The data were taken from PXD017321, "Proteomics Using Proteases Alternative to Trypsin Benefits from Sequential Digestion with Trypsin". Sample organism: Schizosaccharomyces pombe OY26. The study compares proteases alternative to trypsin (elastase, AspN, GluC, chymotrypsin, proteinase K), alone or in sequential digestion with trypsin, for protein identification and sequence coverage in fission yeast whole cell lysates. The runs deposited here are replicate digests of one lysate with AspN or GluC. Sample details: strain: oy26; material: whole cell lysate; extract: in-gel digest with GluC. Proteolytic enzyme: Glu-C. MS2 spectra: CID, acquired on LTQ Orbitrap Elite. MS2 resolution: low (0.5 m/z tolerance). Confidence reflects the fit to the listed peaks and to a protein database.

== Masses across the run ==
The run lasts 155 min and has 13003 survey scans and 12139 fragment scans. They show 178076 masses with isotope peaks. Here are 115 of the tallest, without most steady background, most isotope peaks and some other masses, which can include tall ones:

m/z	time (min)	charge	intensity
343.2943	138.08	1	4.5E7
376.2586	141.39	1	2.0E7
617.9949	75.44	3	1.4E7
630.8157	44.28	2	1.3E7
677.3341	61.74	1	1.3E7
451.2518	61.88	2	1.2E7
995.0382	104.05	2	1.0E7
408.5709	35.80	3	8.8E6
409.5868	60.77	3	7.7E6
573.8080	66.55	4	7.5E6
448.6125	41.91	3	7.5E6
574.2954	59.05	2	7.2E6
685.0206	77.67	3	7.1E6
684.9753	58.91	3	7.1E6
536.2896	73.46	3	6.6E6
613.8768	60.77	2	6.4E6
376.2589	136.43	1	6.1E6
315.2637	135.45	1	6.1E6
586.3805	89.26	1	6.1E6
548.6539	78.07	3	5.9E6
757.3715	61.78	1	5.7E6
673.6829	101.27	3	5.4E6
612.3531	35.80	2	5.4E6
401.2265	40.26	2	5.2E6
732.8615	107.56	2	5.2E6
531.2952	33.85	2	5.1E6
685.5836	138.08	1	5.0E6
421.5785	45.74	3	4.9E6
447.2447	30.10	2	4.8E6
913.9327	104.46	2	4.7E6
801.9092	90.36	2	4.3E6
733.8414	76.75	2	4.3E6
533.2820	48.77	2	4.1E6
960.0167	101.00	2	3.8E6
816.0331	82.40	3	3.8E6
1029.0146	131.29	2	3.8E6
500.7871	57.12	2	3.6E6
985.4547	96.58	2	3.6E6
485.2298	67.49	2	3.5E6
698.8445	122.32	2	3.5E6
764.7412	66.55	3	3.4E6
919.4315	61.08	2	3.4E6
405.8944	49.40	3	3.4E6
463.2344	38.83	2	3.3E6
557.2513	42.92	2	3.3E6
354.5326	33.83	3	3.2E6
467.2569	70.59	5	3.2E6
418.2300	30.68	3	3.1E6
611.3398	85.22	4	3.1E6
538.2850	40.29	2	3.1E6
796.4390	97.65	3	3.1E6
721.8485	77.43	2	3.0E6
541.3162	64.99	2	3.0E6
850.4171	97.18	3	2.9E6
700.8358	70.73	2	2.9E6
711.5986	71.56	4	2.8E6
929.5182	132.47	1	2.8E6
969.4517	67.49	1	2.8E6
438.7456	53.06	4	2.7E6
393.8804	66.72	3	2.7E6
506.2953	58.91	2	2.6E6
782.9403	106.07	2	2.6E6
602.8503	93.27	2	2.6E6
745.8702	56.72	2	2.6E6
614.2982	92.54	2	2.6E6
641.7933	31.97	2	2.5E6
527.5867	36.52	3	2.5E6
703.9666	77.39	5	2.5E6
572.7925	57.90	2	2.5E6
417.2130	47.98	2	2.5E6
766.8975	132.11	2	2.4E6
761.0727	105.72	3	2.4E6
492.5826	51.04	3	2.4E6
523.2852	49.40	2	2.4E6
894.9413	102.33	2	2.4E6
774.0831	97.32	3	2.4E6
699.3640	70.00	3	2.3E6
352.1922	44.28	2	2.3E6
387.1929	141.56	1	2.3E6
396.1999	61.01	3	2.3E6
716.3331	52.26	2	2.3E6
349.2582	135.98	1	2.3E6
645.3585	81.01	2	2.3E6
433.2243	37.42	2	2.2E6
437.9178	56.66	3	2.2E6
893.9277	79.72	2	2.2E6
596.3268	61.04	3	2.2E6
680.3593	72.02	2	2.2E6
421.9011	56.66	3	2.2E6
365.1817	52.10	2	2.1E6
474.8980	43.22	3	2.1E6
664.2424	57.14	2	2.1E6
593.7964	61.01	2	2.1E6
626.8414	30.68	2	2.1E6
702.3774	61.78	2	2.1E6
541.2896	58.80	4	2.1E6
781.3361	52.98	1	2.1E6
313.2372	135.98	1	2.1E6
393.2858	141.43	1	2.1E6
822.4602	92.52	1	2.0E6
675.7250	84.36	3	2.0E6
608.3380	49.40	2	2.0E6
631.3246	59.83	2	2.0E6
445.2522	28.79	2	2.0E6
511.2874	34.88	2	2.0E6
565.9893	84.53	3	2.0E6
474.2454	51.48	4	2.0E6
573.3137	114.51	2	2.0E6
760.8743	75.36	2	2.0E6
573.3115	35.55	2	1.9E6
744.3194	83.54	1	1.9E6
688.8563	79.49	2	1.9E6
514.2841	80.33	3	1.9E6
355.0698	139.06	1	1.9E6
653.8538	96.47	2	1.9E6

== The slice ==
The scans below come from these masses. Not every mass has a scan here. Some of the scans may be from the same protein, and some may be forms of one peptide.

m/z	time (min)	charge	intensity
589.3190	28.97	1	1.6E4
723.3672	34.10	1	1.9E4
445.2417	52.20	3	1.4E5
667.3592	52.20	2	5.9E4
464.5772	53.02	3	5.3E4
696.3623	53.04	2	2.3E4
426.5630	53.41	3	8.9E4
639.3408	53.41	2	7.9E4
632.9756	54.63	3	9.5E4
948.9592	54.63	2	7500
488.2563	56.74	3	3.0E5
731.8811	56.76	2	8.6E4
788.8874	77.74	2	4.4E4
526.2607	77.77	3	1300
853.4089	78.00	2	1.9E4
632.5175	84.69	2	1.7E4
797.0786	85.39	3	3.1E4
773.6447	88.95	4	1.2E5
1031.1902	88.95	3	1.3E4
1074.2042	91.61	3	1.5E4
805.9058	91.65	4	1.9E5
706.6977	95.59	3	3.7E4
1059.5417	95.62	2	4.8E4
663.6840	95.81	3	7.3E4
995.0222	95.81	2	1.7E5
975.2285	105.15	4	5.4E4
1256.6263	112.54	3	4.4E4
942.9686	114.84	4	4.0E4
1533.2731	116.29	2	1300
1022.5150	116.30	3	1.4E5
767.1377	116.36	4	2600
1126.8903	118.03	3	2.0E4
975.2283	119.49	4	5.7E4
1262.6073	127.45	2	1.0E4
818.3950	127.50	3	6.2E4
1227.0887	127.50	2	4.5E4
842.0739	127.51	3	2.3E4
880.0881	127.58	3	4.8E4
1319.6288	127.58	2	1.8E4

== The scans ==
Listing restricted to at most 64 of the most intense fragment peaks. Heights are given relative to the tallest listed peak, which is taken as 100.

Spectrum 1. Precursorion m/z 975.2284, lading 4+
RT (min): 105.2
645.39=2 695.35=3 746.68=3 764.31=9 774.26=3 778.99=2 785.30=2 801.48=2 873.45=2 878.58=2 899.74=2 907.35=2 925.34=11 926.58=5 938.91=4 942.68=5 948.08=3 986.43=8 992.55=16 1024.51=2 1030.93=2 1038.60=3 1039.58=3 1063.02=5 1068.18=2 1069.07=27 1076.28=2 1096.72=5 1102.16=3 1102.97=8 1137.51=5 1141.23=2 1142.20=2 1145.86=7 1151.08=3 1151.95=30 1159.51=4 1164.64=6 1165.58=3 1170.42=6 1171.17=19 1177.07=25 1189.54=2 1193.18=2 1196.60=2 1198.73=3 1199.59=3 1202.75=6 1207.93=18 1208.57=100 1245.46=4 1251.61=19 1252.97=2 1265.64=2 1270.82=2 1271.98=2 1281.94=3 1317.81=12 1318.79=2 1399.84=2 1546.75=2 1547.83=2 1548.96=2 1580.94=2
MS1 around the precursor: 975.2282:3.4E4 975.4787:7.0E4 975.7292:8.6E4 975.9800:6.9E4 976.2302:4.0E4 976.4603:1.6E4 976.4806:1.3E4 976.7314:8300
Candidate sequences:
#1 EKFNPSEKVISNASC[Carbamidomethyl]TTNC[Carbamidomethyl]LAPLAKVIN[Deamidated]DTFGIEE [leaning]
Protein: Glyceraldehyde-3-phosphate dehydrogenase 1 (tdh1, P78958) (or a close relative), if the peptide is right
Ion assignments: 695.35 (y6+), 925.34 (y8+), 1038.60 (y9+), 1039.58 (y9+ iso1), 1137.51 (y10+), 1141.23 (b20++), 1207.93 (b33+++)

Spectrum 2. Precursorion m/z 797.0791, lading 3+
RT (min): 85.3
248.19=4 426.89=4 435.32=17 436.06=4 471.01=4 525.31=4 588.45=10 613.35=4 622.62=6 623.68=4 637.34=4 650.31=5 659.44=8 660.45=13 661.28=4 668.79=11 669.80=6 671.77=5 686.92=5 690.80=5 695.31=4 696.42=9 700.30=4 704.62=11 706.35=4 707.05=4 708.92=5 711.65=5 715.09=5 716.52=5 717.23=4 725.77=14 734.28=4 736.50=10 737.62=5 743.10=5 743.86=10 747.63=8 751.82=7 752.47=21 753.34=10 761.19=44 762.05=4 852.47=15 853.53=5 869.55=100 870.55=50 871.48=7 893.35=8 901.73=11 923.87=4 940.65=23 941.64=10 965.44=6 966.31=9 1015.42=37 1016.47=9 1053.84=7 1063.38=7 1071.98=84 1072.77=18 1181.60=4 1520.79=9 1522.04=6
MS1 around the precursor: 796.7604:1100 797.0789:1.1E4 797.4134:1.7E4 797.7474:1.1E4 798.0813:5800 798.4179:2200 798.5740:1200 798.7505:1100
Candidate sequences:
#1 KVISNASC[Carbamidomethyl]TTNC[Carbamidomethyl]LAPLAKVIND [confident]
Protein: Glyceraldehyde-3-phosphate dehydrogenase 1 (tdh1, P78958) (or a close relative)
Ion assignments: 248.19 (y2+), 435.32 (y8++), 471.01 (y9++), 525.31 (b5-NH3+), 588.45 (y5+), 613.35 (b6+), 659.44 (y6+), 668.79 (b12++), 700.30 (b7+), 716.52 (b13-H2O++), 725.77 (b13++), 761.19 (b14++), 852.47 (y8-NH3+), 853.53 (y8-NH3+ iso1), 869.55 (y8+), 870.55 (y8+ iso1), 901.73 (b17++), 940.65 (y9+), 941.64 (y9+ iso1), 1015.42 (b19++), 1053.84 (y10+), 1071.98 (b20++), 1520.79 (b14+)

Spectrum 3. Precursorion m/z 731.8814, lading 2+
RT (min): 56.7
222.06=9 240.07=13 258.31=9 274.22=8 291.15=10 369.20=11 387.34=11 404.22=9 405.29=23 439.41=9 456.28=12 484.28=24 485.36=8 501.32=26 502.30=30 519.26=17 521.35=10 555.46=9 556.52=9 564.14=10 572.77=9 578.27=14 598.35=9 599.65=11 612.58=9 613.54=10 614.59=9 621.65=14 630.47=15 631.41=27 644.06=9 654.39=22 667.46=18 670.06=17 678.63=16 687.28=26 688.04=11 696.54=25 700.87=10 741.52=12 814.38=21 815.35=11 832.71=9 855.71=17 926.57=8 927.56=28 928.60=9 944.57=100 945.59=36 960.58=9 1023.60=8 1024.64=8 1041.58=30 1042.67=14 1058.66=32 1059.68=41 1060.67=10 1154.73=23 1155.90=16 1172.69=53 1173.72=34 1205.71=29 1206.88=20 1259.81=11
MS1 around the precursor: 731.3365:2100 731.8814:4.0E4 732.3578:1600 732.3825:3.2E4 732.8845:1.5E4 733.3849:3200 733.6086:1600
Candidate sequences:
#1 EKFNPSEKVISNA [confident]
Protein: Glyceraldehyde-3-phosphate dehydrogenase 1 (tdh1, P78958) (or a close relative)
Ion assignments: 258.31 (b2+), 291.15 (y3+), 387.34 (b3-H2O+ or y4-NH3+), 404.22 (y4+), 405.29 (b3+), 501.32 (b4-H2O+), 502.30 (b4-NH3+), 519.26 (b4+), 598.35 (b5-H2O+), 631.41 (y6+), 667.46 (y12++), 814.38 (b7-H2O+), 815.35 (b7-H2O+ iso1), 926.57 (y9-H2O+), 927.56 (y9-NH3+), 928.60 (y9-NH3+ iso1), 944.57 (y9+), 945.59 (y9+ iso1), 960.58 (b8+), 1041.58 (b9-H2O+ or y10-NH3+), 1058.66 (y10+), 1059.68 (b9+), 1060.67 (b9+ iso1), 1154.73 (b10-H2O+), 1155.90 (b10-H2O+ iso1), 1172.69 (b10+), 1173.72 (b10+ iso1), 1205.71 (y11+), 1206.88 (y11+ iso1), 1259.81 (b11+)

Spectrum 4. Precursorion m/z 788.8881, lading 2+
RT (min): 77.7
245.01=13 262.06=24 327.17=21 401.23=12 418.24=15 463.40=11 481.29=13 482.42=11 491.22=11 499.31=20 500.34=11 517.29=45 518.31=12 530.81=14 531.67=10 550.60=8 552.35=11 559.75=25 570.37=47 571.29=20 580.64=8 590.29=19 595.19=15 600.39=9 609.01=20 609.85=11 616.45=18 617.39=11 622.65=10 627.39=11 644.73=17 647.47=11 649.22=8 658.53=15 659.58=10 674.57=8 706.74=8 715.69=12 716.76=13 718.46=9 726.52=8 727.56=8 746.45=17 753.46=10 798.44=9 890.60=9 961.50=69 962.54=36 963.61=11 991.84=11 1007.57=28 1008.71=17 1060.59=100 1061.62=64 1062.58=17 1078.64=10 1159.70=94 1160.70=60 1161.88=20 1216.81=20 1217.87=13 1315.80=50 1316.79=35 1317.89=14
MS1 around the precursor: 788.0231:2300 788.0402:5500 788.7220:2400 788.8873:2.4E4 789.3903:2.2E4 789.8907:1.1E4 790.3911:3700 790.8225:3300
Candidate sequences:
#1 APSKDAPMYVVGVNE [confident]
Protein: Glyceraldehyde-3-phosphate dehydrogenase 1 (tdh1, P78958)
Ion assignments: 262.06 (y2+), 401.23 (y4-NH3+), 418.24 (y4+), 481.29 (b5-H2O+), 499.31 (b5+), 517.29 (y5+), 518.31 (y5+ iso1), 552.35 (b6-H2O+), 570.37 (b6+), 571.29 (b6+ iso1), 609.01 (b12++), 616.45 (y6+), 658.53 (b13++), 753.46 (y14++), 798.44 (b8+), 961.50 (b9+), 962.54 (b9+ iso1), 1007.57 (y9+), 1008.71 (y9+ iso1), 1060.59 (b10+), 1061.62 (b10+ iso1), 1078.64 (y10+), 1159.70 (b11+), 1160.70 (b11+ iso1), 1216.81 (b12+), 1217.87 (b12+ iso1), 1315.80 (b13+), 1316.79 (b13+ iso1)

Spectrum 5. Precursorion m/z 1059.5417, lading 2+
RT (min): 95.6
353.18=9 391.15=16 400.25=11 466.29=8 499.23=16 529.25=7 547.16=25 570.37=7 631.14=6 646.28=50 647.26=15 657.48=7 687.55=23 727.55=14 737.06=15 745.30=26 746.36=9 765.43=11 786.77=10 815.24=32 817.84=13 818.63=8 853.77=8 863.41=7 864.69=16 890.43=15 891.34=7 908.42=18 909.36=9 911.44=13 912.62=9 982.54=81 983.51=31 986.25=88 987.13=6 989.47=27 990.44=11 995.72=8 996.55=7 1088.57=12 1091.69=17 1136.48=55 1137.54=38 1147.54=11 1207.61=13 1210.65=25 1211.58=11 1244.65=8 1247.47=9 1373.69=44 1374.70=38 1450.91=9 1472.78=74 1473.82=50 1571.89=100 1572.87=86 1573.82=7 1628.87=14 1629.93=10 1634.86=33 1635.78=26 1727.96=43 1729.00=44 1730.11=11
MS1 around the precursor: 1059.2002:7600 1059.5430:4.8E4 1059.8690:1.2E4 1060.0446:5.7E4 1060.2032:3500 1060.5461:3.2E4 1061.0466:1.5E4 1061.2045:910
Candidate sequences:
#1 VIISAPSKDAPMYVVGVNEE [confident]
Protein: Glyceraldehyde-3-phosphate dehydrogenase 1 (tdh1, P78958)
Ion assignments: 391.15 (y3+), 466.29 (b5-H2O+), 529.25 (y5-H2O+), 547.16 (y5+), 646.28 (y6+), 647.26 (y6+ iso1), 687.55 (b13++), 737.06 (b14++), 745.30 (y7+), 746.36 (y7+ iso1), 815.24 (b16++), 817.84 (y15++), 864.69 (b17++), 890.43 (y8-H2O+), 908.42 (y8+), 909.36 (y8+ iso1), 911.44 (b9+), 912.62 (b9+ iso1), 982.54 (b10+), 983.51 (b10+ iso1), 986.25 (b19++), 1136.48 (y10+), 1137.54 (y10+ iso1), 1207.61 (y11+), 1210.65 (b12+), 1211.58 (b12+ iso1), 1373.69 (b13+), 1374.70 (b13+ iso1), 1472.78 (b14+), 1473.82 (b14+ iso1), 1571.89 (b15+), 1572.87 (b15+ iso1), 1628.87 (b16+), 1629.93 (b16+ iso1), 1634.86 (y15+), 1635.78 (y15+ iso1), 1727.96 (b17+), 1729.00 (b17+ iso1)

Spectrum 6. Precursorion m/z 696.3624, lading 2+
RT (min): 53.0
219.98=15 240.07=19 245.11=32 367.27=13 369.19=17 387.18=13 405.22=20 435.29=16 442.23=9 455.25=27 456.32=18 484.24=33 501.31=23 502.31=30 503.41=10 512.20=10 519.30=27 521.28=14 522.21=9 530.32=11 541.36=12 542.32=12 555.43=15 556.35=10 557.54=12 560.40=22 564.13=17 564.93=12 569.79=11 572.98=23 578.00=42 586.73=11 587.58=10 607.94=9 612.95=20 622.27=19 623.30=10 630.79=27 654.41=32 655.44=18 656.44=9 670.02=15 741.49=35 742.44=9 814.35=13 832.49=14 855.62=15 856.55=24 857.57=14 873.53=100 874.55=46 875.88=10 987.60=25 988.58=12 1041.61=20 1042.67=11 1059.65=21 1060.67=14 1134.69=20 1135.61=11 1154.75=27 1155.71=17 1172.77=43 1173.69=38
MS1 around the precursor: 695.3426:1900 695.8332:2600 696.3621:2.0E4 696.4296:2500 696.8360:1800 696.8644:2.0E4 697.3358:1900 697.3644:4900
Compared with scan 3, the neutral mass is about 71.04 Da lighter. The peaks in common include scan 3's b3+, b4+, b9+ and b10+. Moved by the same mass: scan 3's y6+ to 560.40 (y5+ here), y9+ to 873.53 (y8+ here), y10+ to 987.60 (y9+ here), y11+ to 1134.69 (y10+ here).
Candidate sequences:
#1 EKFNPSEKVISN [confident]
Protein: Glyceraldehyde-3-phosphate dehydrogenase 1 (tdh1, P78958) (or a close relative)
Ion assignments: 387.18 (b3-H2O+), 405.22 (b3+), 501.31 (b4-H2O+), 502.31 (b4-NH3+), 503.41 (b4-NH3+ iso1), 519.30 (b4+), 560.40 (y5+), 814.35 (b7-H2O+), 832.49 (b7+), 856.55 (y8-NH3+), 857.57 (y8-NH3+ iso1), 873.53 (y8+), 874.55 (y8+ iso1), 987.60 (y9+), 988.58 (y9+ iso1), 1041.61 (b9-H2O+), 1042.67 (b9-H2O+ iso1), 1059.65 (b9+), 1060.67 (b9+ iso1), 1134.69 (y10+), 1135.61 (y10+ iso1), 1154.75 (b10-H2O+), 1172.77 (b10+), 1173.69 (b10+ iso1)

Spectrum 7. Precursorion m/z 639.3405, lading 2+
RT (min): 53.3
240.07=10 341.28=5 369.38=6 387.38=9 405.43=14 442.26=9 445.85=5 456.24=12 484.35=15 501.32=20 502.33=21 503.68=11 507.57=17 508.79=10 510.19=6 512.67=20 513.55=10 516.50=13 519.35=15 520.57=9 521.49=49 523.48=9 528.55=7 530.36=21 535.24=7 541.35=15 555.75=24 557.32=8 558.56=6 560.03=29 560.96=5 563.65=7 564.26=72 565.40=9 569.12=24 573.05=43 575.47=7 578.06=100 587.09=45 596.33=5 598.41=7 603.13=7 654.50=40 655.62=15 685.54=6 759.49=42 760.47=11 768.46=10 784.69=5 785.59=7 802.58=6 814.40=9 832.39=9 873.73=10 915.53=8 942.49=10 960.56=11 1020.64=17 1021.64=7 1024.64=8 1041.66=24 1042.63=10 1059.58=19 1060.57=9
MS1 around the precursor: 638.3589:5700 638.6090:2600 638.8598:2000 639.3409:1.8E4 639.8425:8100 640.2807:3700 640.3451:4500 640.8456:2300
Relative to scan 6, the neutral mass is about 114.04 Da lighter. Recurring here: that scan's b3+, b4+, b7+ and b9+. Moved by the same mass: scan 6's y8+ to 759.49 (y7+ here), y10+ to 1020.64 (y9+ here).
Candidate sequences:
#1 EKFNPSEKVIS [confident]
Protein: Glyceraldehyde-3-phosphate dehydrogenase 1 (tdh1, P78958) (or a close relative)
Ion assignments: 405.43 (b3+), 501.32 (b4-H2O+), 502.33 (b4-NH3+), 519.35 (b4+), 530.36 (b9++), 575.47 (y5+), 587.09 (b10++), 598.41 (b5-H2O+), 685.54 (b6-H2O+), 759.49 (y7+), 760.47 (y7+ iso1), 814.40 (b7-H2O+), 832.39 (b7+), 942.49 (b8-H2O+), 960.56 (b8+), 1020.64 (y9+), 1021.64 (y9+ iso1), 1041.66 (b9-H2O+), 1059.58 (b9+), 1060.57 (b9+ iso1)

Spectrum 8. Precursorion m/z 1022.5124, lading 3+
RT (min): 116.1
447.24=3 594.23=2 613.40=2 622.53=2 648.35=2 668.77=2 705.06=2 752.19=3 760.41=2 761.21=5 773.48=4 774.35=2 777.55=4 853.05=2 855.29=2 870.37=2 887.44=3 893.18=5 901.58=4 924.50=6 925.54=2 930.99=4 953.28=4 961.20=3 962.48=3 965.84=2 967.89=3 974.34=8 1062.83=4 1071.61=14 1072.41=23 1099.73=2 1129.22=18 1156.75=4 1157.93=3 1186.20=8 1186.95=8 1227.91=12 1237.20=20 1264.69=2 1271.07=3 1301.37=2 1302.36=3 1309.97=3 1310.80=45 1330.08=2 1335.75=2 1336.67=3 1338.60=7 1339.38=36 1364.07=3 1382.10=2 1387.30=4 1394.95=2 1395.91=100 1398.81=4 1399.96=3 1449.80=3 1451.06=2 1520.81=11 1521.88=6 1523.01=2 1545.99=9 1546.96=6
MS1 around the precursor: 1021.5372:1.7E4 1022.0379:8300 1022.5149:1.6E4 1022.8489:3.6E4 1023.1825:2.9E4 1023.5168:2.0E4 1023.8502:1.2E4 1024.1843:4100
Relative to scan 2, the neutral mass is about 676.30 Da heavier. Recurring here: scan 2's b6+, b14+, b14++, b17++ and b20++. Moved by the same mass, divided by the ion's charge: scan 2's y2+ to 924.50 (y8+ here), y5+ to 1264.69 (y11+ here), y6+ to 1335.75 (y12+ here), y8+ to 1545.99 (y14+ here), y8++ to 773.48 (y14++ here).
Candidate sequences:
#1 KVISNASC[Carbamidomethyl]TTNC[Carbamidomethyl]LAPLAKVINDTFGIEE [confident]
Protein: Glyceraldehyde-3-phosphate dehydrogenase 1 (tdh1, P78958) (or a close relative)
Ion assignments: 447.24 (y4+), 613.40 (b6+), 761.21 (b14++), 773.48 (y14++), 901.58 (b17++), 924.50 (y8+), 925.54 (y8+ iso1), 965.84 (b18++), 1071.61 (b20++), 1186.20 (b22++), 1264.69 (y11+), 1335.75 (y12+), 1336.67 (b12+), 1449.80 (b13+), 1520.81 (b14+), 1521.88 (b14+ iso1), 1545.99 (y14+), 1546.96 (y14+ iso1)

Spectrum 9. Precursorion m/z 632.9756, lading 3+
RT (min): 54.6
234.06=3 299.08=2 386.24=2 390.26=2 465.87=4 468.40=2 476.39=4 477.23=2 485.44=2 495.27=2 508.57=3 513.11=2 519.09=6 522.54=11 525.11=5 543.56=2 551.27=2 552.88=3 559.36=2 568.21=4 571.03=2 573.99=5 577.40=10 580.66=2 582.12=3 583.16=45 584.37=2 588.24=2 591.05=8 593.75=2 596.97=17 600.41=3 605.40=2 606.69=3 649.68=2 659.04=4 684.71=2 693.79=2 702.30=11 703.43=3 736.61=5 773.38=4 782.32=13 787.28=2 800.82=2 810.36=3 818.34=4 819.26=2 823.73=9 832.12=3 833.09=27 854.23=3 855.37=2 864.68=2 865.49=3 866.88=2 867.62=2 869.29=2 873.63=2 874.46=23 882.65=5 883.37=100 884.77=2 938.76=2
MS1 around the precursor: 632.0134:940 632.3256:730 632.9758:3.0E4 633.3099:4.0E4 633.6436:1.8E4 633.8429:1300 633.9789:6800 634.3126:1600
Candidate sequences:
#1 KFNPSEKVISNASC[Carbamidomethyl]TTN [confident]
Protein: Glyceraldehyde-3-phosphate dehydrogenase 1 (tdh1, P78958) (or a close relative)
Ion assignments: 234.06 (y2+), 465.87 (b8++), 522.54 (b9++), 582.12 (y5+), 583.16 (b16-H2O+++), 702.30 (b13++), 782.32 (b14++), 823.73 (b15-H2O++ or b15-NH3++), 854.23 (y8+), 855.37 (y8+ iso1), 883.37 (b16++)

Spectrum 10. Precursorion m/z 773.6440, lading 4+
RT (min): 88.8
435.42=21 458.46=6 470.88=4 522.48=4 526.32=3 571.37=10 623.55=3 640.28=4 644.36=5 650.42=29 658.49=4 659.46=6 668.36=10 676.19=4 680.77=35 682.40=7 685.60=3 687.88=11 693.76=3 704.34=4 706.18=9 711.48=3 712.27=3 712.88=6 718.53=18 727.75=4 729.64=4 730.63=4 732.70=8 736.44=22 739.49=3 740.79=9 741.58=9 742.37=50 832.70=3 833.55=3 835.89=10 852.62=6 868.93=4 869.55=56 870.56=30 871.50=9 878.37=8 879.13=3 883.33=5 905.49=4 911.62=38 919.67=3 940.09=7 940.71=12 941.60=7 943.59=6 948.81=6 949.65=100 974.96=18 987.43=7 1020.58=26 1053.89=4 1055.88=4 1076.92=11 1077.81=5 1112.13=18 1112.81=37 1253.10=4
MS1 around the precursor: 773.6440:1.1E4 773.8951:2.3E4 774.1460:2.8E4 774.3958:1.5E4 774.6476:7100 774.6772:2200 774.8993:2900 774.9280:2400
Against scan 2, this peptide measures about 702.33 Da heavier. Recurring here: scan 2's y6+, y8+, y8++ and y9+. Moved by the same mass, divided by the ion's charge: scan 2's b13++ to 1076.92 (b19++ here), b14++ to 1112.13 (b20++ here).
Candidate sequences:
#1 KFNPSEKVISNASC[Carbamidomethyl]TTNC[Carbamidomethyl]LAPLAKVIND [confident]
Protein: Glyceraldehyde-3-phosphate dehydrogenase 1 (tdh1, P78958) (or a close relative)
Ion assignments: 435.42 (y8++), 571.37 (y5-NH3+), 659.46 (y6+), 680.77 (b18+++), 869.55 (y8+), 870.56 (y8+ iso1), 878.37 (b24+++), 911.62 (b25+++), 940.09 (b17++), 940.71 (y9+), 941.60 (y9+ iso1), 1076.92 (b19++), 1112.13 (b20++)

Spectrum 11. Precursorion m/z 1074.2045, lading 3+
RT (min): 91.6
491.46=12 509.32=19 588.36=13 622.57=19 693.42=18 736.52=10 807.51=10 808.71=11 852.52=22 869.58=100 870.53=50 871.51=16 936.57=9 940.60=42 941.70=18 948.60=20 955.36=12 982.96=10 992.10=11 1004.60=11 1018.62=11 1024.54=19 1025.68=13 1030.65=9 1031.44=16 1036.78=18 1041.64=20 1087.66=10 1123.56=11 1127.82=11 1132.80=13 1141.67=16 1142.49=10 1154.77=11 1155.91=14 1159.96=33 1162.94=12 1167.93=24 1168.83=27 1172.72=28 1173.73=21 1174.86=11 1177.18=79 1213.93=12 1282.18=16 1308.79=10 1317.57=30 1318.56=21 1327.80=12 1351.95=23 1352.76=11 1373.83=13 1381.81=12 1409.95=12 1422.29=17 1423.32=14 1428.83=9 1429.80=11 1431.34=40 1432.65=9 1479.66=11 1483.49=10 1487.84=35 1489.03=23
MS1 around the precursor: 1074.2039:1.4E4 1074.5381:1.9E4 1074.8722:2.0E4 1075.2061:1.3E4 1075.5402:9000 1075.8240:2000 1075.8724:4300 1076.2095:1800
Against scan 10, the neutral mass is about 129.04 Da heavier. Recurring here: that scan's y8+ and y9+. Shifted by that mass, divided by the ion's charge: scan 10's b17++ to 1004.60 (b18++ here).
Candidate sequences:
#1 EKFNPSEKVISNASC[Carbamidomethyl]TTNC[Carbamidomethyl]LAPLAKVIND [fairly confident]
Protein: Glyceraldehyde-3-phosphate dehydrogenase 1 (tdh1, P78958) (or a close relative)
Ion assignments: 588.36 (y5+), 852.52 (y8-NH3+), 869.58 (y8+), 870.53 (y8+ iso1), 940.60 (y9+), 941.70 (y9+ iso1), 992.10 (b27+++), 1004.60 (b18++), 1041.64 (b9-H2O+), 1154.77 (b10-H2O+), 1172.72 (b10+), 1173.73 (b10+ iso1), 1317.57 (b24++), 1327.80 (y12+), 1351.95 (y25++), 1373.83 (b12+), 1428.83 (y13+)

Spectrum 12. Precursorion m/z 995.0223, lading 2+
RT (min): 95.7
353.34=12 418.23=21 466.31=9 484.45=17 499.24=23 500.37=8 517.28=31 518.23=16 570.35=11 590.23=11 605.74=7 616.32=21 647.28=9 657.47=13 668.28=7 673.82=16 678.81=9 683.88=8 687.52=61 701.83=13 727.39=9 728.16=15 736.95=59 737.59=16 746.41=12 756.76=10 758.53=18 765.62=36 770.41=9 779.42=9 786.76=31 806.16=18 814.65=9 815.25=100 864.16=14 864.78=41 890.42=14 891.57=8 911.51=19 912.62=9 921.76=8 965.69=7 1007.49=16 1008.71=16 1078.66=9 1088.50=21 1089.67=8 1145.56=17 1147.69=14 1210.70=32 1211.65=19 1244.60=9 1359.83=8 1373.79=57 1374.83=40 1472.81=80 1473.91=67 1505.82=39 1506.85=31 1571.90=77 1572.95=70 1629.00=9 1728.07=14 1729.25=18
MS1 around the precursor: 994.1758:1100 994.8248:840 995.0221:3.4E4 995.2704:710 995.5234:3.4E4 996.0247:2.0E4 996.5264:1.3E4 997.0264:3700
Against scan 5, the neutral mass is about 129.04 Da lighter. Shared peaks include that scan's b13++, b14+, b14++, b15+, b16+, b16++, b17+ and b17++. Shifted by that mass, divided by the ion's charge: scan 5's b19++ to 921.76 (b18++ here), y5+ to 418.23 (y4+ here), y6+ to 517.28 (y5+ here), y7+ to 616.32 (y6+ here), y8+ to 779.42 (y7+ here).
Candidate sequences:
#1 VIISAPSKDAPMYVVGVNE [confident]
Protein: Glyceraldehyde-3-phosphate dehydrogenase 1 (tdh1, P78958)
Ion assignments: 418.23 (y4+), 466.31 (b5-H2O+), 484.45 (b5+), 499.24 (y5-H2O+), 500.37 (y5-H2O+ iso1), 517.28 (y5+), 605.74 (b12++), 616.32 (y6+), 668.28 (b7+), 687.52 (b13++), 736.95 (b14++), 779.42 (y7+), 786.76 (b15++), 815.25 (b16++), 864.78 (b17++), 911.51 (b9+), 912.62 (b9+ iso1), 921.76 (b18++), 965.69 (b10-NH3+), 1007.49 (y9+), 1078.66 (y10+), 1210.70 (b12+), 1211.65 (b12+ iso1), 1373.79 (b13+), 1374.83 (b13+ iso1), 1472.81 (b14+), 1473.91 (b14+ iso1), 1505.82 (y14+), 1506.85 (y14+ iso1), 1571.90 (b15+), 1572.95 (b15+ iso1), 1629.00 (b16+), 1728.07 (b17+), 1729.25 (b17+ iso1)

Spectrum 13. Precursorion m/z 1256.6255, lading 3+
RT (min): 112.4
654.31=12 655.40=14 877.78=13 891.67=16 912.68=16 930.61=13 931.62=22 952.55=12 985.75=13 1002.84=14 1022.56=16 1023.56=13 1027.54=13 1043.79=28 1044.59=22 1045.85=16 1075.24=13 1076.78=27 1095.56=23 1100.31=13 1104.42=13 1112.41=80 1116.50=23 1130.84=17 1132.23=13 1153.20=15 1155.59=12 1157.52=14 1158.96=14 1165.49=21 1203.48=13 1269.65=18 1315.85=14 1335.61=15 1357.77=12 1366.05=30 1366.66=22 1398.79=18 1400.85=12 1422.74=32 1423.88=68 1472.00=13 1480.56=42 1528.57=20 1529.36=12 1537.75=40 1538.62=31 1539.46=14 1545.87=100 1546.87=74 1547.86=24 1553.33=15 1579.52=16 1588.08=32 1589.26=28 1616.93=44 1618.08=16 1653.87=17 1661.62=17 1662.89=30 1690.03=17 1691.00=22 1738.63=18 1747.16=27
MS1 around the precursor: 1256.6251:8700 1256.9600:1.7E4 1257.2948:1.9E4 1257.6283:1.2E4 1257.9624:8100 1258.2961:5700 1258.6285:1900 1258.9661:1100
Against scan 10, the neutral mass is about 676.31 Da heavier. The peaks in common include scan 10's b19++ and b20++. Shifted by that mass: that scan's y6+ to 1335.61 (y12+ here), y8+ to 1545.87 (y14+ here), y9+ to 1616.93 (y15+ here).
Candidate sequences:
#1 KFNPSEKVISNASC[Carbamidomethyl]TTNC[Carbamidomethyl]LAPLAKVINDTFGIEE [fairly confident]
Protein: Glyceraldehyde-3-phosphate dehydrogenase 1 (tdh1, P78958) (or a close relative)
Ion assignments: 930.61 (b8+), 1002.84 (y18++), 1043.79 (b9+), 1044.59 (b9+ iso1), 1076.78 (b19++), 1112.41 (b20++), 1130.84 (b10+), 1315.85 (b12+), 1335.61 (y12+), 1366.05 (b25++), 1422.74 (b26++), 1537.75 (b28++), 1545.87 (y14+), 1546.87 (y14+ iso1), 1588.08 (b29++), 1616.93 (y15+), 1618.08 (y15+ iso1), 1661.62 (b30++), 1690.03 (y31++ or b31++), 1747.16 (y32++)

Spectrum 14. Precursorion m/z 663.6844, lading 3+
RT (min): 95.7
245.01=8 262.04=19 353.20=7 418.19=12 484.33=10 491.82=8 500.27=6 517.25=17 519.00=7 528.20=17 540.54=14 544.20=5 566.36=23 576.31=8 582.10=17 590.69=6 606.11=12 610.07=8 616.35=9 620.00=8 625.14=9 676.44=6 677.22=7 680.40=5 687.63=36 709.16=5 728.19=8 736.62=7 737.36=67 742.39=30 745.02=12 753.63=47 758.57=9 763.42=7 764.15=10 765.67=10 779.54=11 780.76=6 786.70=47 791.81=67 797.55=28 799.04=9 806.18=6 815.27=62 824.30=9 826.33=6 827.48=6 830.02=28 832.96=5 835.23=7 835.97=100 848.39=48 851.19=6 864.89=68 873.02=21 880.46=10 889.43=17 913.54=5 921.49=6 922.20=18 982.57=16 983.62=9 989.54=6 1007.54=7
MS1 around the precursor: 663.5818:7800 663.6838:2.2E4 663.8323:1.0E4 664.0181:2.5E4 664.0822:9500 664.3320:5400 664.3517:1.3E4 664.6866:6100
Same neutral mass as scan 12, in a different charge state and at about the same time. Recurring here: scan 12's b15++, b16++, b17++, b18++, y4+, y5+, y6+ and y9+.
Candidate sequences:
#1 VIISAPSKDAPMYVVGVNE [confident]
Protein: Glyceraldehyde-3-phosphate dehydrogenase 1 (tdh1, P78958)
Ion assignments: 245.01 (y2-NH3+), 262.04 (y2+), 418.19 (y4+), 484.33 (b5+), 491.82 (b10++), 500.27 (y5-NH3+), 517.25 (y5+), 540.54 (b11++), 606.11 (b12++), 616.35 (y6+), 687.63 (b13++), 737.36 (b14++), 753.63 (y14++), 779.54 (y7+ or b8-NH3+), 786.70 (b15++), 815.27 (b16++), 864.89 (b17++), 889.43 (y17++), 921.49 (b18++), 982.57 (b10+), 983.62 (b10+ iso1), 1007.54 (y9+)

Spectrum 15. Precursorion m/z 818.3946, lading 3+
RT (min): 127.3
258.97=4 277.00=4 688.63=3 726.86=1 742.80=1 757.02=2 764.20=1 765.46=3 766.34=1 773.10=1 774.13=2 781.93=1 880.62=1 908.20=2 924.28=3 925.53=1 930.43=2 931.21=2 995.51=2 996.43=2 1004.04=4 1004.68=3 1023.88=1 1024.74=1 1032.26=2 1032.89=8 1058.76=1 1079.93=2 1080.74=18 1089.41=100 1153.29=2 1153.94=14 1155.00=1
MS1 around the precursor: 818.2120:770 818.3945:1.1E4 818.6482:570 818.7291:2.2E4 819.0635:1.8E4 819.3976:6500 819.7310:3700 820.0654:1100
Compared with scan 8, this peptide measures about 612.35 Da lighter. Shared peaks include that scan's y8+. Shifted by that mass, divided by the ion's charge: that scan's b14+ to 908.20 (b8+ here), b20++ to 765.46 (b14++ here).
Candidate sequences:
#1 SC[Carbamidomethyl]TTNC[Carbamidomethyl]LAPLAKVINDTFGIEE [fairly confident]
Protein: Glyceraldehyde-3-phosphate dehydrogenase 1 (tdh1, P78958) (or a close relative)
Ion assignments: 258.97 (y2-H2O+), 277.00 (y2+), 765.46 (b14++), 908.20 (b8+), 924.28 (y8+), 1004.04 (b18++), 1032.89 (b19++), 1089.41 (b20++), 1153.94 (b21++)

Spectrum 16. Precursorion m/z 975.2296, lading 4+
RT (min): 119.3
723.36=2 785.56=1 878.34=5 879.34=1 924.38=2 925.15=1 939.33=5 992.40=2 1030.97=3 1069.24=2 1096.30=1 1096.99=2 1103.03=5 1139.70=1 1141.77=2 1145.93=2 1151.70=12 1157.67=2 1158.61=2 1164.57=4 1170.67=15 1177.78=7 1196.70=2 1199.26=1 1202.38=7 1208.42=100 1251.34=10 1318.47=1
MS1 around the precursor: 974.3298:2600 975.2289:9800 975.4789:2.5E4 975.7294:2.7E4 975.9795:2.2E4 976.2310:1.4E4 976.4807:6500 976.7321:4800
Candidate sequences:
#1 EKFN[Deamidated]PSEKVISNASC[Carbamidomethyl]TTNC[Carbamidomethyl]LAPLAKVINDTFGIEE [doubtful]
#2 EKFNPSEKVISN[Deamidated]ASC[Carbamidomethyl]TTNC[Carbamidomethyl]LAPLAKVINDTFGIEE [doubtful]
#3 EKFNPSEKVISNASC[Carbamidomethyl]TTN[Deamidated]C[Carbamidomethyl]LAPLAKVINDTFGIEE [doubtful]
#4 EKFNPSEKVISNASC[Carbamidomethyl]TTNC[Carbamidomethyl]LAPLAKVINDTFGIEE via the M+1 peak [doubtful]
Protein: Glyceraldehyde-3-phosphate dehydrogenase 1 (tdh1, P78958) (or a close relative), if the peptide is right
Ion assignments under the best match: 924.38 (y8+), 992.40 (b27+++), 1141.77 (b20++), 1151.70 (b31+++), 1170.67 (b32+++), 1208.42 (b33+++ or y33-H2O+++), 1251.34 (b34+++ or y34-H2O+++)

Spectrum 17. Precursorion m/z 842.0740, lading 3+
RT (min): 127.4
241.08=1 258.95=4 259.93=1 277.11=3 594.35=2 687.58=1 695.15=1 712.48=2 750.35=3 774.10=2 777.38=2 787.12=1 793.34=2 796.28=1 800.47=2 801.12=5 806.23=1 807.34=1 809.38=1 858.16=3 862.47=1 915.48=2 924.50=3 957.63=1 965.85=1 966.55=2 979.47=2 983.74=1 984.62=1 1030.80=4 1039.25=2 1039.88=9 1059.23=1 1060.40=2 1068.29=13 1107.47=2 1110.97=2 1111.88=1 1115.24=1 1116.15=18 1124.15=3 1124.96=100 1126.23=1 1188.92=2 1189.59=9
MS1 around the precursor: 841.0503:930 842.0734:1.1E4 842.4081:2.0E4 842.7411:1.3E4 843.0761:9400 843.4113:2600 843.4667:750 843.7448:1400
Compared with scan 15, the neutral mass is about 71.04 Da heavier. The two peak together, so the shorter may have broken off the longer in the ion source. The peaks in common include that scan's y2+ and y8+. Shifted by that mass, divided by the ion's charge: that scan's b8+ to 979.47 (b9+ here), b14++ to 801.12 (b15++ here), b18++ to 1039.88 (b19++ here), b19++ to 1068.29 (b20++ here), b20++ to 1124.96 (b21++ here).
Candidate sequences:
#1 ASC[Carbamidomethyl]TTNC[Carbamidomethyl]LAPLAKVINDTFGIEE [confident]
Protein: Glyceraldehyde-3-phosphate dehydrogenase 1 (tdh1, P78958) (or a close relative)
Ion assignments: 277.11 (y2+), 594.35 (y5+), 801.12 (b15++), 858.16 (b16++), 915.48 (b17++), 924.50 (y8+), 979.47 (b9+), 1030.80 (b19-H2O++), 1039.88 (b19++), 1068.29 (b20++), 1124.96 (b21++), 1189.59 (b11+)

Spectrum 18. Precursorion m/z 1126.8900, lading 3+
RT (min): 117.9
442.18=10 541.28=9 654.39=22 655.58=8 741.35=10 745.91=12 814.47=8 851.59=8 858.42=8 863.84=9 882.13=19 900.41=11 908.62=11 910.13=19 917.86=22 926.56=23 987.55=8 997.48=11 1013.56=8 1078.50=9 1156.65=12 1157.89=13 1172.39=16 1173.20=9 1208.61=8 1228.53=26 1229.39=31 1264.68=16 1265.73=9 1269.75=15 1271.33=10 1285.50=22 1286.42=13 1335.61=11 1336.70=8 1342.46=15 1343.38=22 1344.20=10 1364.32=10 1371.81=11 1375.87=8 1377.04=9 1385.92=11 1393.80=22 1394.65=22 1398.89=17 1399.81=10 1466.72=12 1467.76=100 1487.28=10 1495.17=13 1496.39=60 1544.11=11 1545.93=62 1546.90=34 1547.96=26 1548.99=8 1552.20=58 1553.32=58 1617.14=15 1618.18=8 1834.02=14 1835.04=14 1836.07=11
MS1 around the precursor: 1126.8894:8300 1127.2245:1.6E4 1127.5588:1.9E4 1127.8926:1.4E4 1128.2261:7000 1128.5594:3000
Against scan 8, this peptide measures about 313.13 Da heavier. Shared peaks include that scan's y11+, y12+ and y14+. Shifted by that mass, divided by the ion's charge: scan 8's b6+ to 926.56 (b9+ here), b14+ to 1834.02 (b17+ here), b14++ to 917.86 (b17++ here), b20++ to 1228.53 (b23++ here).
Candidate sequences:
#1 PSEKVISNASC[Carbamidomethyl]TTNC[Carbamidomethyl]LAPLAKVINDTFGIEE [confident]
Protein: Glyceraldehyde-3-phosphate dehydrogenase 1 (tdh1, P78958) (or a close relative)
Ion assignments: 442.18 (b4+), 541.28 (b5+), 654.39 (b6+), 655.58 (b6+ iso1), 741.35 (b7+), 882.13 (b16++), 908.62 (b9-H2O+ or b17-H2O++), 917.86 (b17++), 926.56 (b9+), 997.48 (b28+++), 1013.56 (b10+), 1156.65 (b11-NH3+), 1228.53 (b23++), 1264.68 (y11+), 1265.73 (y11+ iso1), 1285.50 (b24++), 1335.61 (y12+), 1336.70 (y12+ iso1), 1375.87 (b13+), 1377.04 (b13+ iso1), 1466.72 (b27++), 1495.17 (b28++), 1545.93 (y14+), 1546.90 (y14+ iso1), 1552.20 (b29++), 1834.02 (b17+), 1835.04 (b17+ iso1)

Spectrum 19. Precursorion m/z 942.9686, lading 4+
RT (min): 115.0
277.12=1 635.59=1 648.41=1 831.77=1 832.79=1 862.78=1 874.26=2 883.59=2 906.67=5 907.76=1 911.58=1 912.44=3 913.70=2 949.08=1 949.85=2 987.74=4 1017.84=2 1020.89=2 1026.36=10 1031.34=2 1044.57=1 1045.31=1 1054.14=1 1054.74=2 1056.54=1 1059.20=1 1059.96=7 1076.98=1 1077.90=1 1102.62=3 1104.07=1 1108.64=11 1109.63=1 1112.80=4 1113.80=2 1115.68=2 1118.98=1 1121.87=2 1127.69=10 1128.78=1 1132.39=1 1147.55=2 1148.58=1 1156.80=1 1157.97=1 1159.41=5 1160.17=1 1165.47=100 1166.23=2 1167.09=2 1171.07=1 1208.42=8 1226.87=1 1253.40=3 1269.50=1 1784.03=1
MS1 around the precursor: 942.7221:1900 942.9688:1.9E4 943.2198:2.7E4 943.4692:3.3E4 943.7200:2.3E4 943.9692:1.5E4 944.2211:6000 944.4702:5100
Candidate sequences:
#1 KFNPSEKVISN[Deamidated]ASC[Carbamidomethyl]TTNC[Carbamidomethyl]LAPLAKVINDTFGIEE [doubtful]
#2 KFN[Deamidated]PSEKVISNASC[Carbamidomethyl]TTNC[Carbamidomethyl]LAPLAKVINDTFGIEE [doubtful]
#3 KFNPSEKVISNASC[Carbamidomethyl]TTN[Deamidated]C[Carbamidomethyl]LAPLAKVINDTFGIEE [doubtful]
Protein: Glyceraldehyde-3-phosphate dehydrogenase 1 (tdh1, P78958) (or a close relative), if the peptide is right
Ion assignments under the best match: 912.44 (b8-H2O+), 1020.89 (b18++), 1026.36 (b9-NH3+), 1108.64 (b30+++), 1127.69 (y31+++ or b31+++), 1165.47 (y32+++), 1253.40 (b23++)

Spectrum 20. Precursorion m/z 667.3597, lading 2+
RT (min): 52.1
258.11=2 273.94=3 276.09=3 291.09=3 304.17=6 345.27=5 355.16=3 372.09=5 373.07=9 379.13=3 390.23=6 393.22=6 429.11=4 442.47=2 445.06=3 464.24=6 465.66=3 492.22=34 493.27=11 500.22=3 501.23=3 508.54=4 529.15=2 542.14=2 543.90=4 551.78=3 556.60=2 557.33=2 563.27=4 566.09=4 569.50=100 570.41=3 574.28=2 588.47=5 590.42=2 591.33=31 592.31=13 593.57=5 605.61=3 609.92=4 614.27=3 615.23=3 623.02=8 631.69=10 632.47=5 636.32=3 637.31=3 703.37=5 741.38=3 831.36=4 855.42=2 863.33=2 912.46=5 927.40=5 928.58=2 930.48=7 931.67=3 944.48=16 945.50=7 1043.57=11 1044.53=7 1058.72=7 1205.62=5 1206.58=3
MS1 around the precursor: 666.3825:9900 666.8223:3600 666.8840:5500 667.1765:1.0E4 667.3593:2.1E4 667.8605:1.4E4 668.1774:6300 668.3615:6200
Relative to scan 3, this peptide measures about 129.04 Da lighter. Recurring here: that scan's y3+, y9+ and y11+. Shifted by that mass: that scan's b3+ to 276.09 (b2+ here), b4+ to 390.23 (b3+ here), b8+ to 831.36 (b7+ here), b9+ to 930.48 (b8+ here), b10+ to 1043.57 (b9+ here).
Candidate sequences:
#1 KFNPSEKVISNA [confident]
Protein: Glyceraldehyde-3-phosphate dehydrogenase 1 (tdh1, P78958) (or a close relative)
Ion assignments: 258.11 (b2-H2O+), 276.09 (b2+), 291.09 (y3+), 373.07 (b3-NH3+), 390.23 (b3+), 557.33 (b5-NH3+), 574.28 (b5+), 703.37 (b6+), 831.36 (b7+), 912.46 (b8-H2O+), 930.48 (b8+), 931.67 (b8+ iso1), 944.48 (y9+), 945.50 (y9+ iso1), 1043.57 (b9+), 1044.53 (b9+ iso1), 1205.62 (y11+), 1206.58 (y11+ iso1)

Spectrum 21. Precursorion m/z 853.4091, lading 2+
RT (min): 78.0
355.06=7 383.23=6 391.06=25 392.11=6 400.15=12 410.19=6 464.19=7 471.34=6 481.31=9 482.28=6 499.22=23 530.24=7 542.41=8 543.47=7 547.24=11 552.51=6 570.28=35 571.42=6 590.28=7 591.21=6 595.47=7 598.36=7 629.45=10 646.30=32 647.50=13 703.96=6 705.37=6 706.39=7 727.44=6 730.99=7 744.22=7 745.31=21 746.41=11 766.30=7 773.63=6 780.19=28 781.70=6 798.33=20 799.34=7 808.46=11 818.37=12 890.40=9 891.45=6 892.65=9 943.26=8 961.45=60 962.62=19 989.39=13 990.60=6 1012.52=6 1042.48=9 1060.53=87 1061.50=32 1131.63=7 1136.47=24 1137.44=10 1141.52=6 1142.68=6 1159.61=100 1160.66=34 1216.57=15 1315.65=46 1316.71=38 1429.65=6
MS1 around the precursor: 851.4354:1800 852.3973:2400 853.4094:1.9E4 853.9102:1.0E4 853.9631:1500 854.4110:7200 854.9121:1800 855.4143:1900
Against scan 4, the neutral mass is about 129.04 Da heavier. Recurring here: scan 4's b5+, b6+, b8+, b9+, b10+, b11+, b12+ and b13+. Moved by the same mass: that scan's y2+ to 391.06 (y3+ here), y4+ to 547.24 (y5+ here), y5+ to 646.30 (y6+ here), y6+ to 745.31 (y7+ here), y9+ to 1136.47 (y10+ here).
Candidate sequences:
#1 APSKDAPMYVVGVNEE [confident]
Protein: Glyceraldehyde-3-phosphate dehydrogenase 1 (tdh1, P78958)
Ion assignments: 391.06 (y3+), 392.11 (y3+ iso1), 471.34 (a5+), 481.31 (b5-H2O+ or b9++), 499.22 (b5+), 530.24 (y5-NH3+), 542.41 (a6+), 547.24 (y5+), 570.28 (b6+), 571.42 (b6+ iso1), 646.30 (y6+), 727.44 (y7-H2O+), 745.31 (y7+), 746.41 (y7+ iso1), 798.33 (b8+), 799.34 (b8+ iso1), 818.37 (y15++), 890.40 (y8-H2O+), 961.45 (b9+), 962.62 (b9+ iso1), 1042.48 (b10-H2O+), 1060.53 (b10+), 1061.50 (b10+ iso1), 1131.63 (a11+), 1136.47 (y10+), 1137.44 (y10+ iso1), 1141.52 (b11-H2O+), 1142.68 (b11-NH3+), 1159.61 (b11+), 1160.66 (b11+ iso1), 1216.57 (b12+), 1315.65 (b13+), 1316.71 (b13+ iso1), 1429.65 (b14+)

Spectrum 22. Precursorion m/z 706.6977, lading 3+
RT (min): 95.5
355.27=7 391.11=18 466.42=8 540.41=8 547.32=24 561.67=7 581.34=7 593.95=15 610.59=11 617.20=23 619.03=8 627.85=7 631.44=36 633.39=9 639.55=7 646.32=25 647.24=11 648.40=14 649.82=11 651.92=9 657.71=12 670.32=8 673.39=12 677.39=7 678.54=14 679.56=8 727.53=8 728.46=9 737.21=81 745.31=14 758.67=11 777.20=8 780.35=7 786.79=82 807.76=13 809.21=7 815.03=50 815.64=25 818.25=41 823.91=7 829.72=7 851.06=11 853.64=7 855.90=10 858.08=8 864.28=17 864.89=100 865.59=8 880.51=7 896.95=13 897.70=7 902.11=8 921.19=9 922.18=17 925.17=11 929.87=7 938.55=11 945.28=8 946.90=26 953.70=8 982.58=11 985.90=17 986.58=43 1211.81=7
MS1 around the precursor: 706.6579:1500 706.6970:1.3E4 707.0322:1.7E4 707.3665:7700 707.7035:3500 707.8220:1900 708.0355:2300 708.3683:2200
The same neutral mass as scan 5, in a different charge state and at about the same time. Recurring here: scan 5's b16++, b17++, b19++, y3+, y5+, y6+, y7+ and y15++.
Candidate sequences:
#1 VIISAPSKDAPMYVVGVNEE [confident]
Protein: Glyceraldehyde-3-phosphate dehydrogenase 1 (tdh1, P78958)
Ion assignments: 391.11 (y3+), 466.42 (b5-H2O+), 540.41 (b11++), 547.32 (y5+), 581.34 (b6+), 646.32 (y6+), 647.24 (y6+ iso1), 678.54 (b13-H2O++), 737.21 (b14++), 745.31 (y7+), 786.79 (b15++), 815.03 (b16++), 818.25 (y15++), 853.64 (y16++), 864.89 (b17++), 896.95 (y17++), 953.70 (y18++), 982.58 (b10+), 985.90 (b19++)

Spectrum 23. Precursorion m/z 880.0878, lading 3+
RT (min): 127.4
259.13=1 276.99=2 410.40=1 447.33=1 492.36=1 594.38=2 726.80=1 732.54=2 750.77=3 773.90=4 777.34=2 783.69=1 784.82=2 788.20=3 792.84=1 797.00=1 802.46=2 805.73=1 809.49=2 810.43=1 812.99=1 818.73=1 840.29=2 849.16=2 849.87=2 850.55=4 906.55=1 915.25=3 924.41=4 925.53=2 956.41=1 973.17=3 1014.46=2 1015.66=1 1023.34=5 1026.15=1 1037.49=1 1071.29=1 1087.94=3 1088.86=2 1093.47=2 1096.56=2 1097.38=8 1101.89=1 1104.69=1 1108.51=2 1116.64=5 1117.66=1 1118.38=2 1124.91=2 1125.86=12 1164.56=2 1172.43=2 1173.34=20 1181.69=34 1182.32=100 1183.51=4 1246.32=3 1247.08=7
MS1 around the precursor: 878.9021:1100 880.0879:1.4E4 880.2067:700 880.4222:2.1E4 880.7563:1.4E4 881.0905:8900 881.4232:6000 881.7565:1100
Relative to scan 17, this peptide measures about 114.04 Da heavier. Shared peaks include scan 17's y2+, y5+ and y8+. Shifted by that mass, divided by the ion's charge: that scan's b16++ to 915.25 (b17++ here), b20++ to 1124.91 (b21++ here), b21++ to 1181.69 (b22++ here).
Candidate sequences:
#1 NASC[Carbamidomethyl]TTNC[Carbamidomethyl]LAPLAKVINDTFGIEE [fairly confident]
Protein: Glyceraldehyde-3-phosphate dehydrogenase 1 (tdh1, P78958) (or a close relative)
Ion assignments: 276.99 (y2+), 594.38 (y5+), 773.90 (y14++), 849.16 (b16-H2O++), 915.25 (b17++), 924.41 (y8+), 925.53 (y8+ iso1), 1023.34 (b19++), 1124.91 (b21++), 1173.34 (b11-NH3+ or b22-NH3++), 1181.69 (b22++), 1246.32 (b23++)

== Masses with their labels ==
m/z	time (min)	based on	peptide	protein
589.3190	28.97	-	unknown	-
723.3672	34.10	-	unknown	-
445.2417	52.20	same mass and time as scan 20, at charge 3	KFNPSEKVISNA	tdh1 (or a close relative)
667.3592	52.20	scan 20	KFNPSEKVISNA	tdh1 (or a close relative)
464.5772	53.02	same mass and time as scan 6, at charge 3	EKFNPSEKVISN	tdh1 (or a close relative)
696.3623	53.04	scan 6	EKFNPSEKVISN	tdh1 (or a close relative)
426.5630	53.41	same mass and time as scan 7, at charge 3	EKFNPSEKVIS	tdh1 (or a close relative)
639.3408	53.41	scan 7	EKFNPSEKVIS	tdh1 (or a close relative)
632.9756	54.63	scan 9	KFNPSEKVISNASC[Carbamidomethyl]TTN	tdh1 (or a close relative)
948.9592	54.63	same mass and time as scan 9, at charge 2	KFNPSEKVISNASC[Carbamidomethyl]TTN	tdh1 (or a close relative)
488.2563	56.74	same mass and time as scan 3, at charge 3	EKFNPSEKVISNA	tdh1 (or a close relative)
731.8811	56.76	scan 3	EKFNPSEKVISNA	tdh1 (or a close relative)
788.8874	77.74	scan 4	APSKDAPMYVVGVNE	tdh1
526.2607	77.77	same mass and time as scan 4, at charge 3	APSKDAPMYVVGVNE	tdh1
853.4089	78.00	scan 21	APSKDAPMYVVGVNEE	tdh1
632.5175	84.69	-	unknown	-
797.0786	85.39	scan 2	KVISNASC[Carbamidomethyl]TTNC[Carbamidomethyl]LAPLAKVIND	tdh1 (or a close relative)
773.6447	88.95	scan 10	KFNPSEKVISNASC[Carbamidomethyl]TTNC[Carbamidomethyl]LAPLAKVIND	tdh1 (or a close relative)
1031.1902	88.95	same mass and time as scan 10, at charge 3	KFNPSEKVISNASC[Carbamidomethyl]TTNC[Carbamidomethyl]LAPLAKVIND	tdh1 (or a close relative)
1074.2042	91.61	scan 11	EKFNPSEKVISNASC[Carbamidomethyl]TTNC[Carbamidomethyl]LAPLAKVIND	tdh1 (or a close relative)
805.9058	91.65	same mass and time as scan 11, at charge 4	EKFNPSEKVISNASC[Carbamidomethyl]TTNC[Carbamidomethyl]LAPLAKVIND	tdh1 (or a close relative)
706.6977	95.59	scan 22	VIISAPSKDAPMYVVGVNEE	tdh1
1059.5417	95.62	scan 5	VIISAPSKDAPMYVVGVNEE	tdh1
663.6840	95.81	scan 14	VIISAPSKDAPMYVVGVNE	tdh1
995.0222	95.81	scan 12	VIISAPSKDAPMYVVGVNE	tdh1
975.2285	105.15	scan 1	EKFNPSEKVISNASC[Carbamidomethyl]TTNC[Carbamidomethyl]LAPLAKVIN[Deamidated]DTFGIEE (uncertain)	tdh1 (or a close relative), if the peptide is right
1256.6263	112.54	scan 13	KFNPSEKVISNASC[Carbamidomethyl]TTNC[Carbamidomethyl]LAPLAKVINDTFGIEE	tdh1 (or a close relative)
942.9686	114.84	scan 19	KFNPSEKVISN[Deamidated]ASC[Carbamidomethyl]TTNC[Carbamidomethyl]LAPLAKVINDTFGIEE (only a guess)	tdh1 (or a close relative), if the peptide is right
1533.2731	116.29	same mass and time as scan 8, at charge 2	KVISNASC[Carbamidomethyl]TTNC[Carbamidomethyl]LAPLAKVINDTFGIEE	tdh1 (or a close relative)
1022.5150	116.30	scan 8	KVISNASC[Carbamidomethyl]TTNC[Carbamidomethyl]LAPLAKVINDTFGIEE	tdh1 (or a close relative)
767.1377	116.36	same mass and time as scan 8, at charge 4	KVISNASC[Carbamidomethyl]TTNC[Carbamidomethyl]LAPLAKVINDTFGIEE	tdh1 (or a close relative)
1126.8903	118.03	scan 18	PSEKVISNASC[Carbamidomethyl]TTNC[Carbamidomethyl]LAPLAKVINDTFGIEE	tdh1 (or a close relative)
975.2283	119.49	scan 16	EKFN[Deamidated]PSEKVISNASC[Carbamidomethyl]TTNC[Carbamidomethyl]LAPLAKVINDTFGIEE (only a guess)	tdh1 (or a close relative), if the peptide is right
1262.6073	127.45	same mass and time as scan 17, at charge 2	ASC[Carbamidomethyl]TTNC[Carbamidomethyl]LAPLAKVINDTFGIEE	tdh1 (or a close relative)
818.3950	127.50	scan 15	SC[Carbamidomethyl]TTNC[Carbamidomethyl]LAPLAKVINDTFGIEE	tdh1 (or a close relative)
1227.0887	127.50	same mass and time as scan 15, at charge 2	SC[Carbamidomethyl]TTNC[Carbamidomethyl]LAPLAKVINDTFGIEE	tdh1 (or a close relative)
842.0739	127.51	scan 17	ASC[Carbamidomethyl]TTNC[Carbamidomethyl]LAPLAKVINDTFGIEE	tdh1 (or a close relative)
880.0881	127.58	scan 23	NASC[Carbamidomethyl]TTNC[Carbamidomethyl]LAPLAKVINDTFGIEE	tdh1 (or a close relative)
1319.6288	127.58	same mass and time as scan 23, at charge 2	NASC[Carbamidomethyl]TTNC[Carbamidomethyl]LAPLAKVINDTFGIEE	tdh1 (or a close relative)

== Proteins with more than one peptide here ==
- Scans 2, 3, 4, 5, 6, 7, 8, 9, 10, 11, 12, 13, 14, 15, 17, 18, 20, 21, 22 and 23: 18 peptides of Glyceraldehyde-3-phosphate dehydrogenase 1 (tdh1, P78958). These scans cover residues 119-172 of its 336 residues. 14 of the peptides could also come from a close relative. Scans 1, 16 and 19 may belong here too.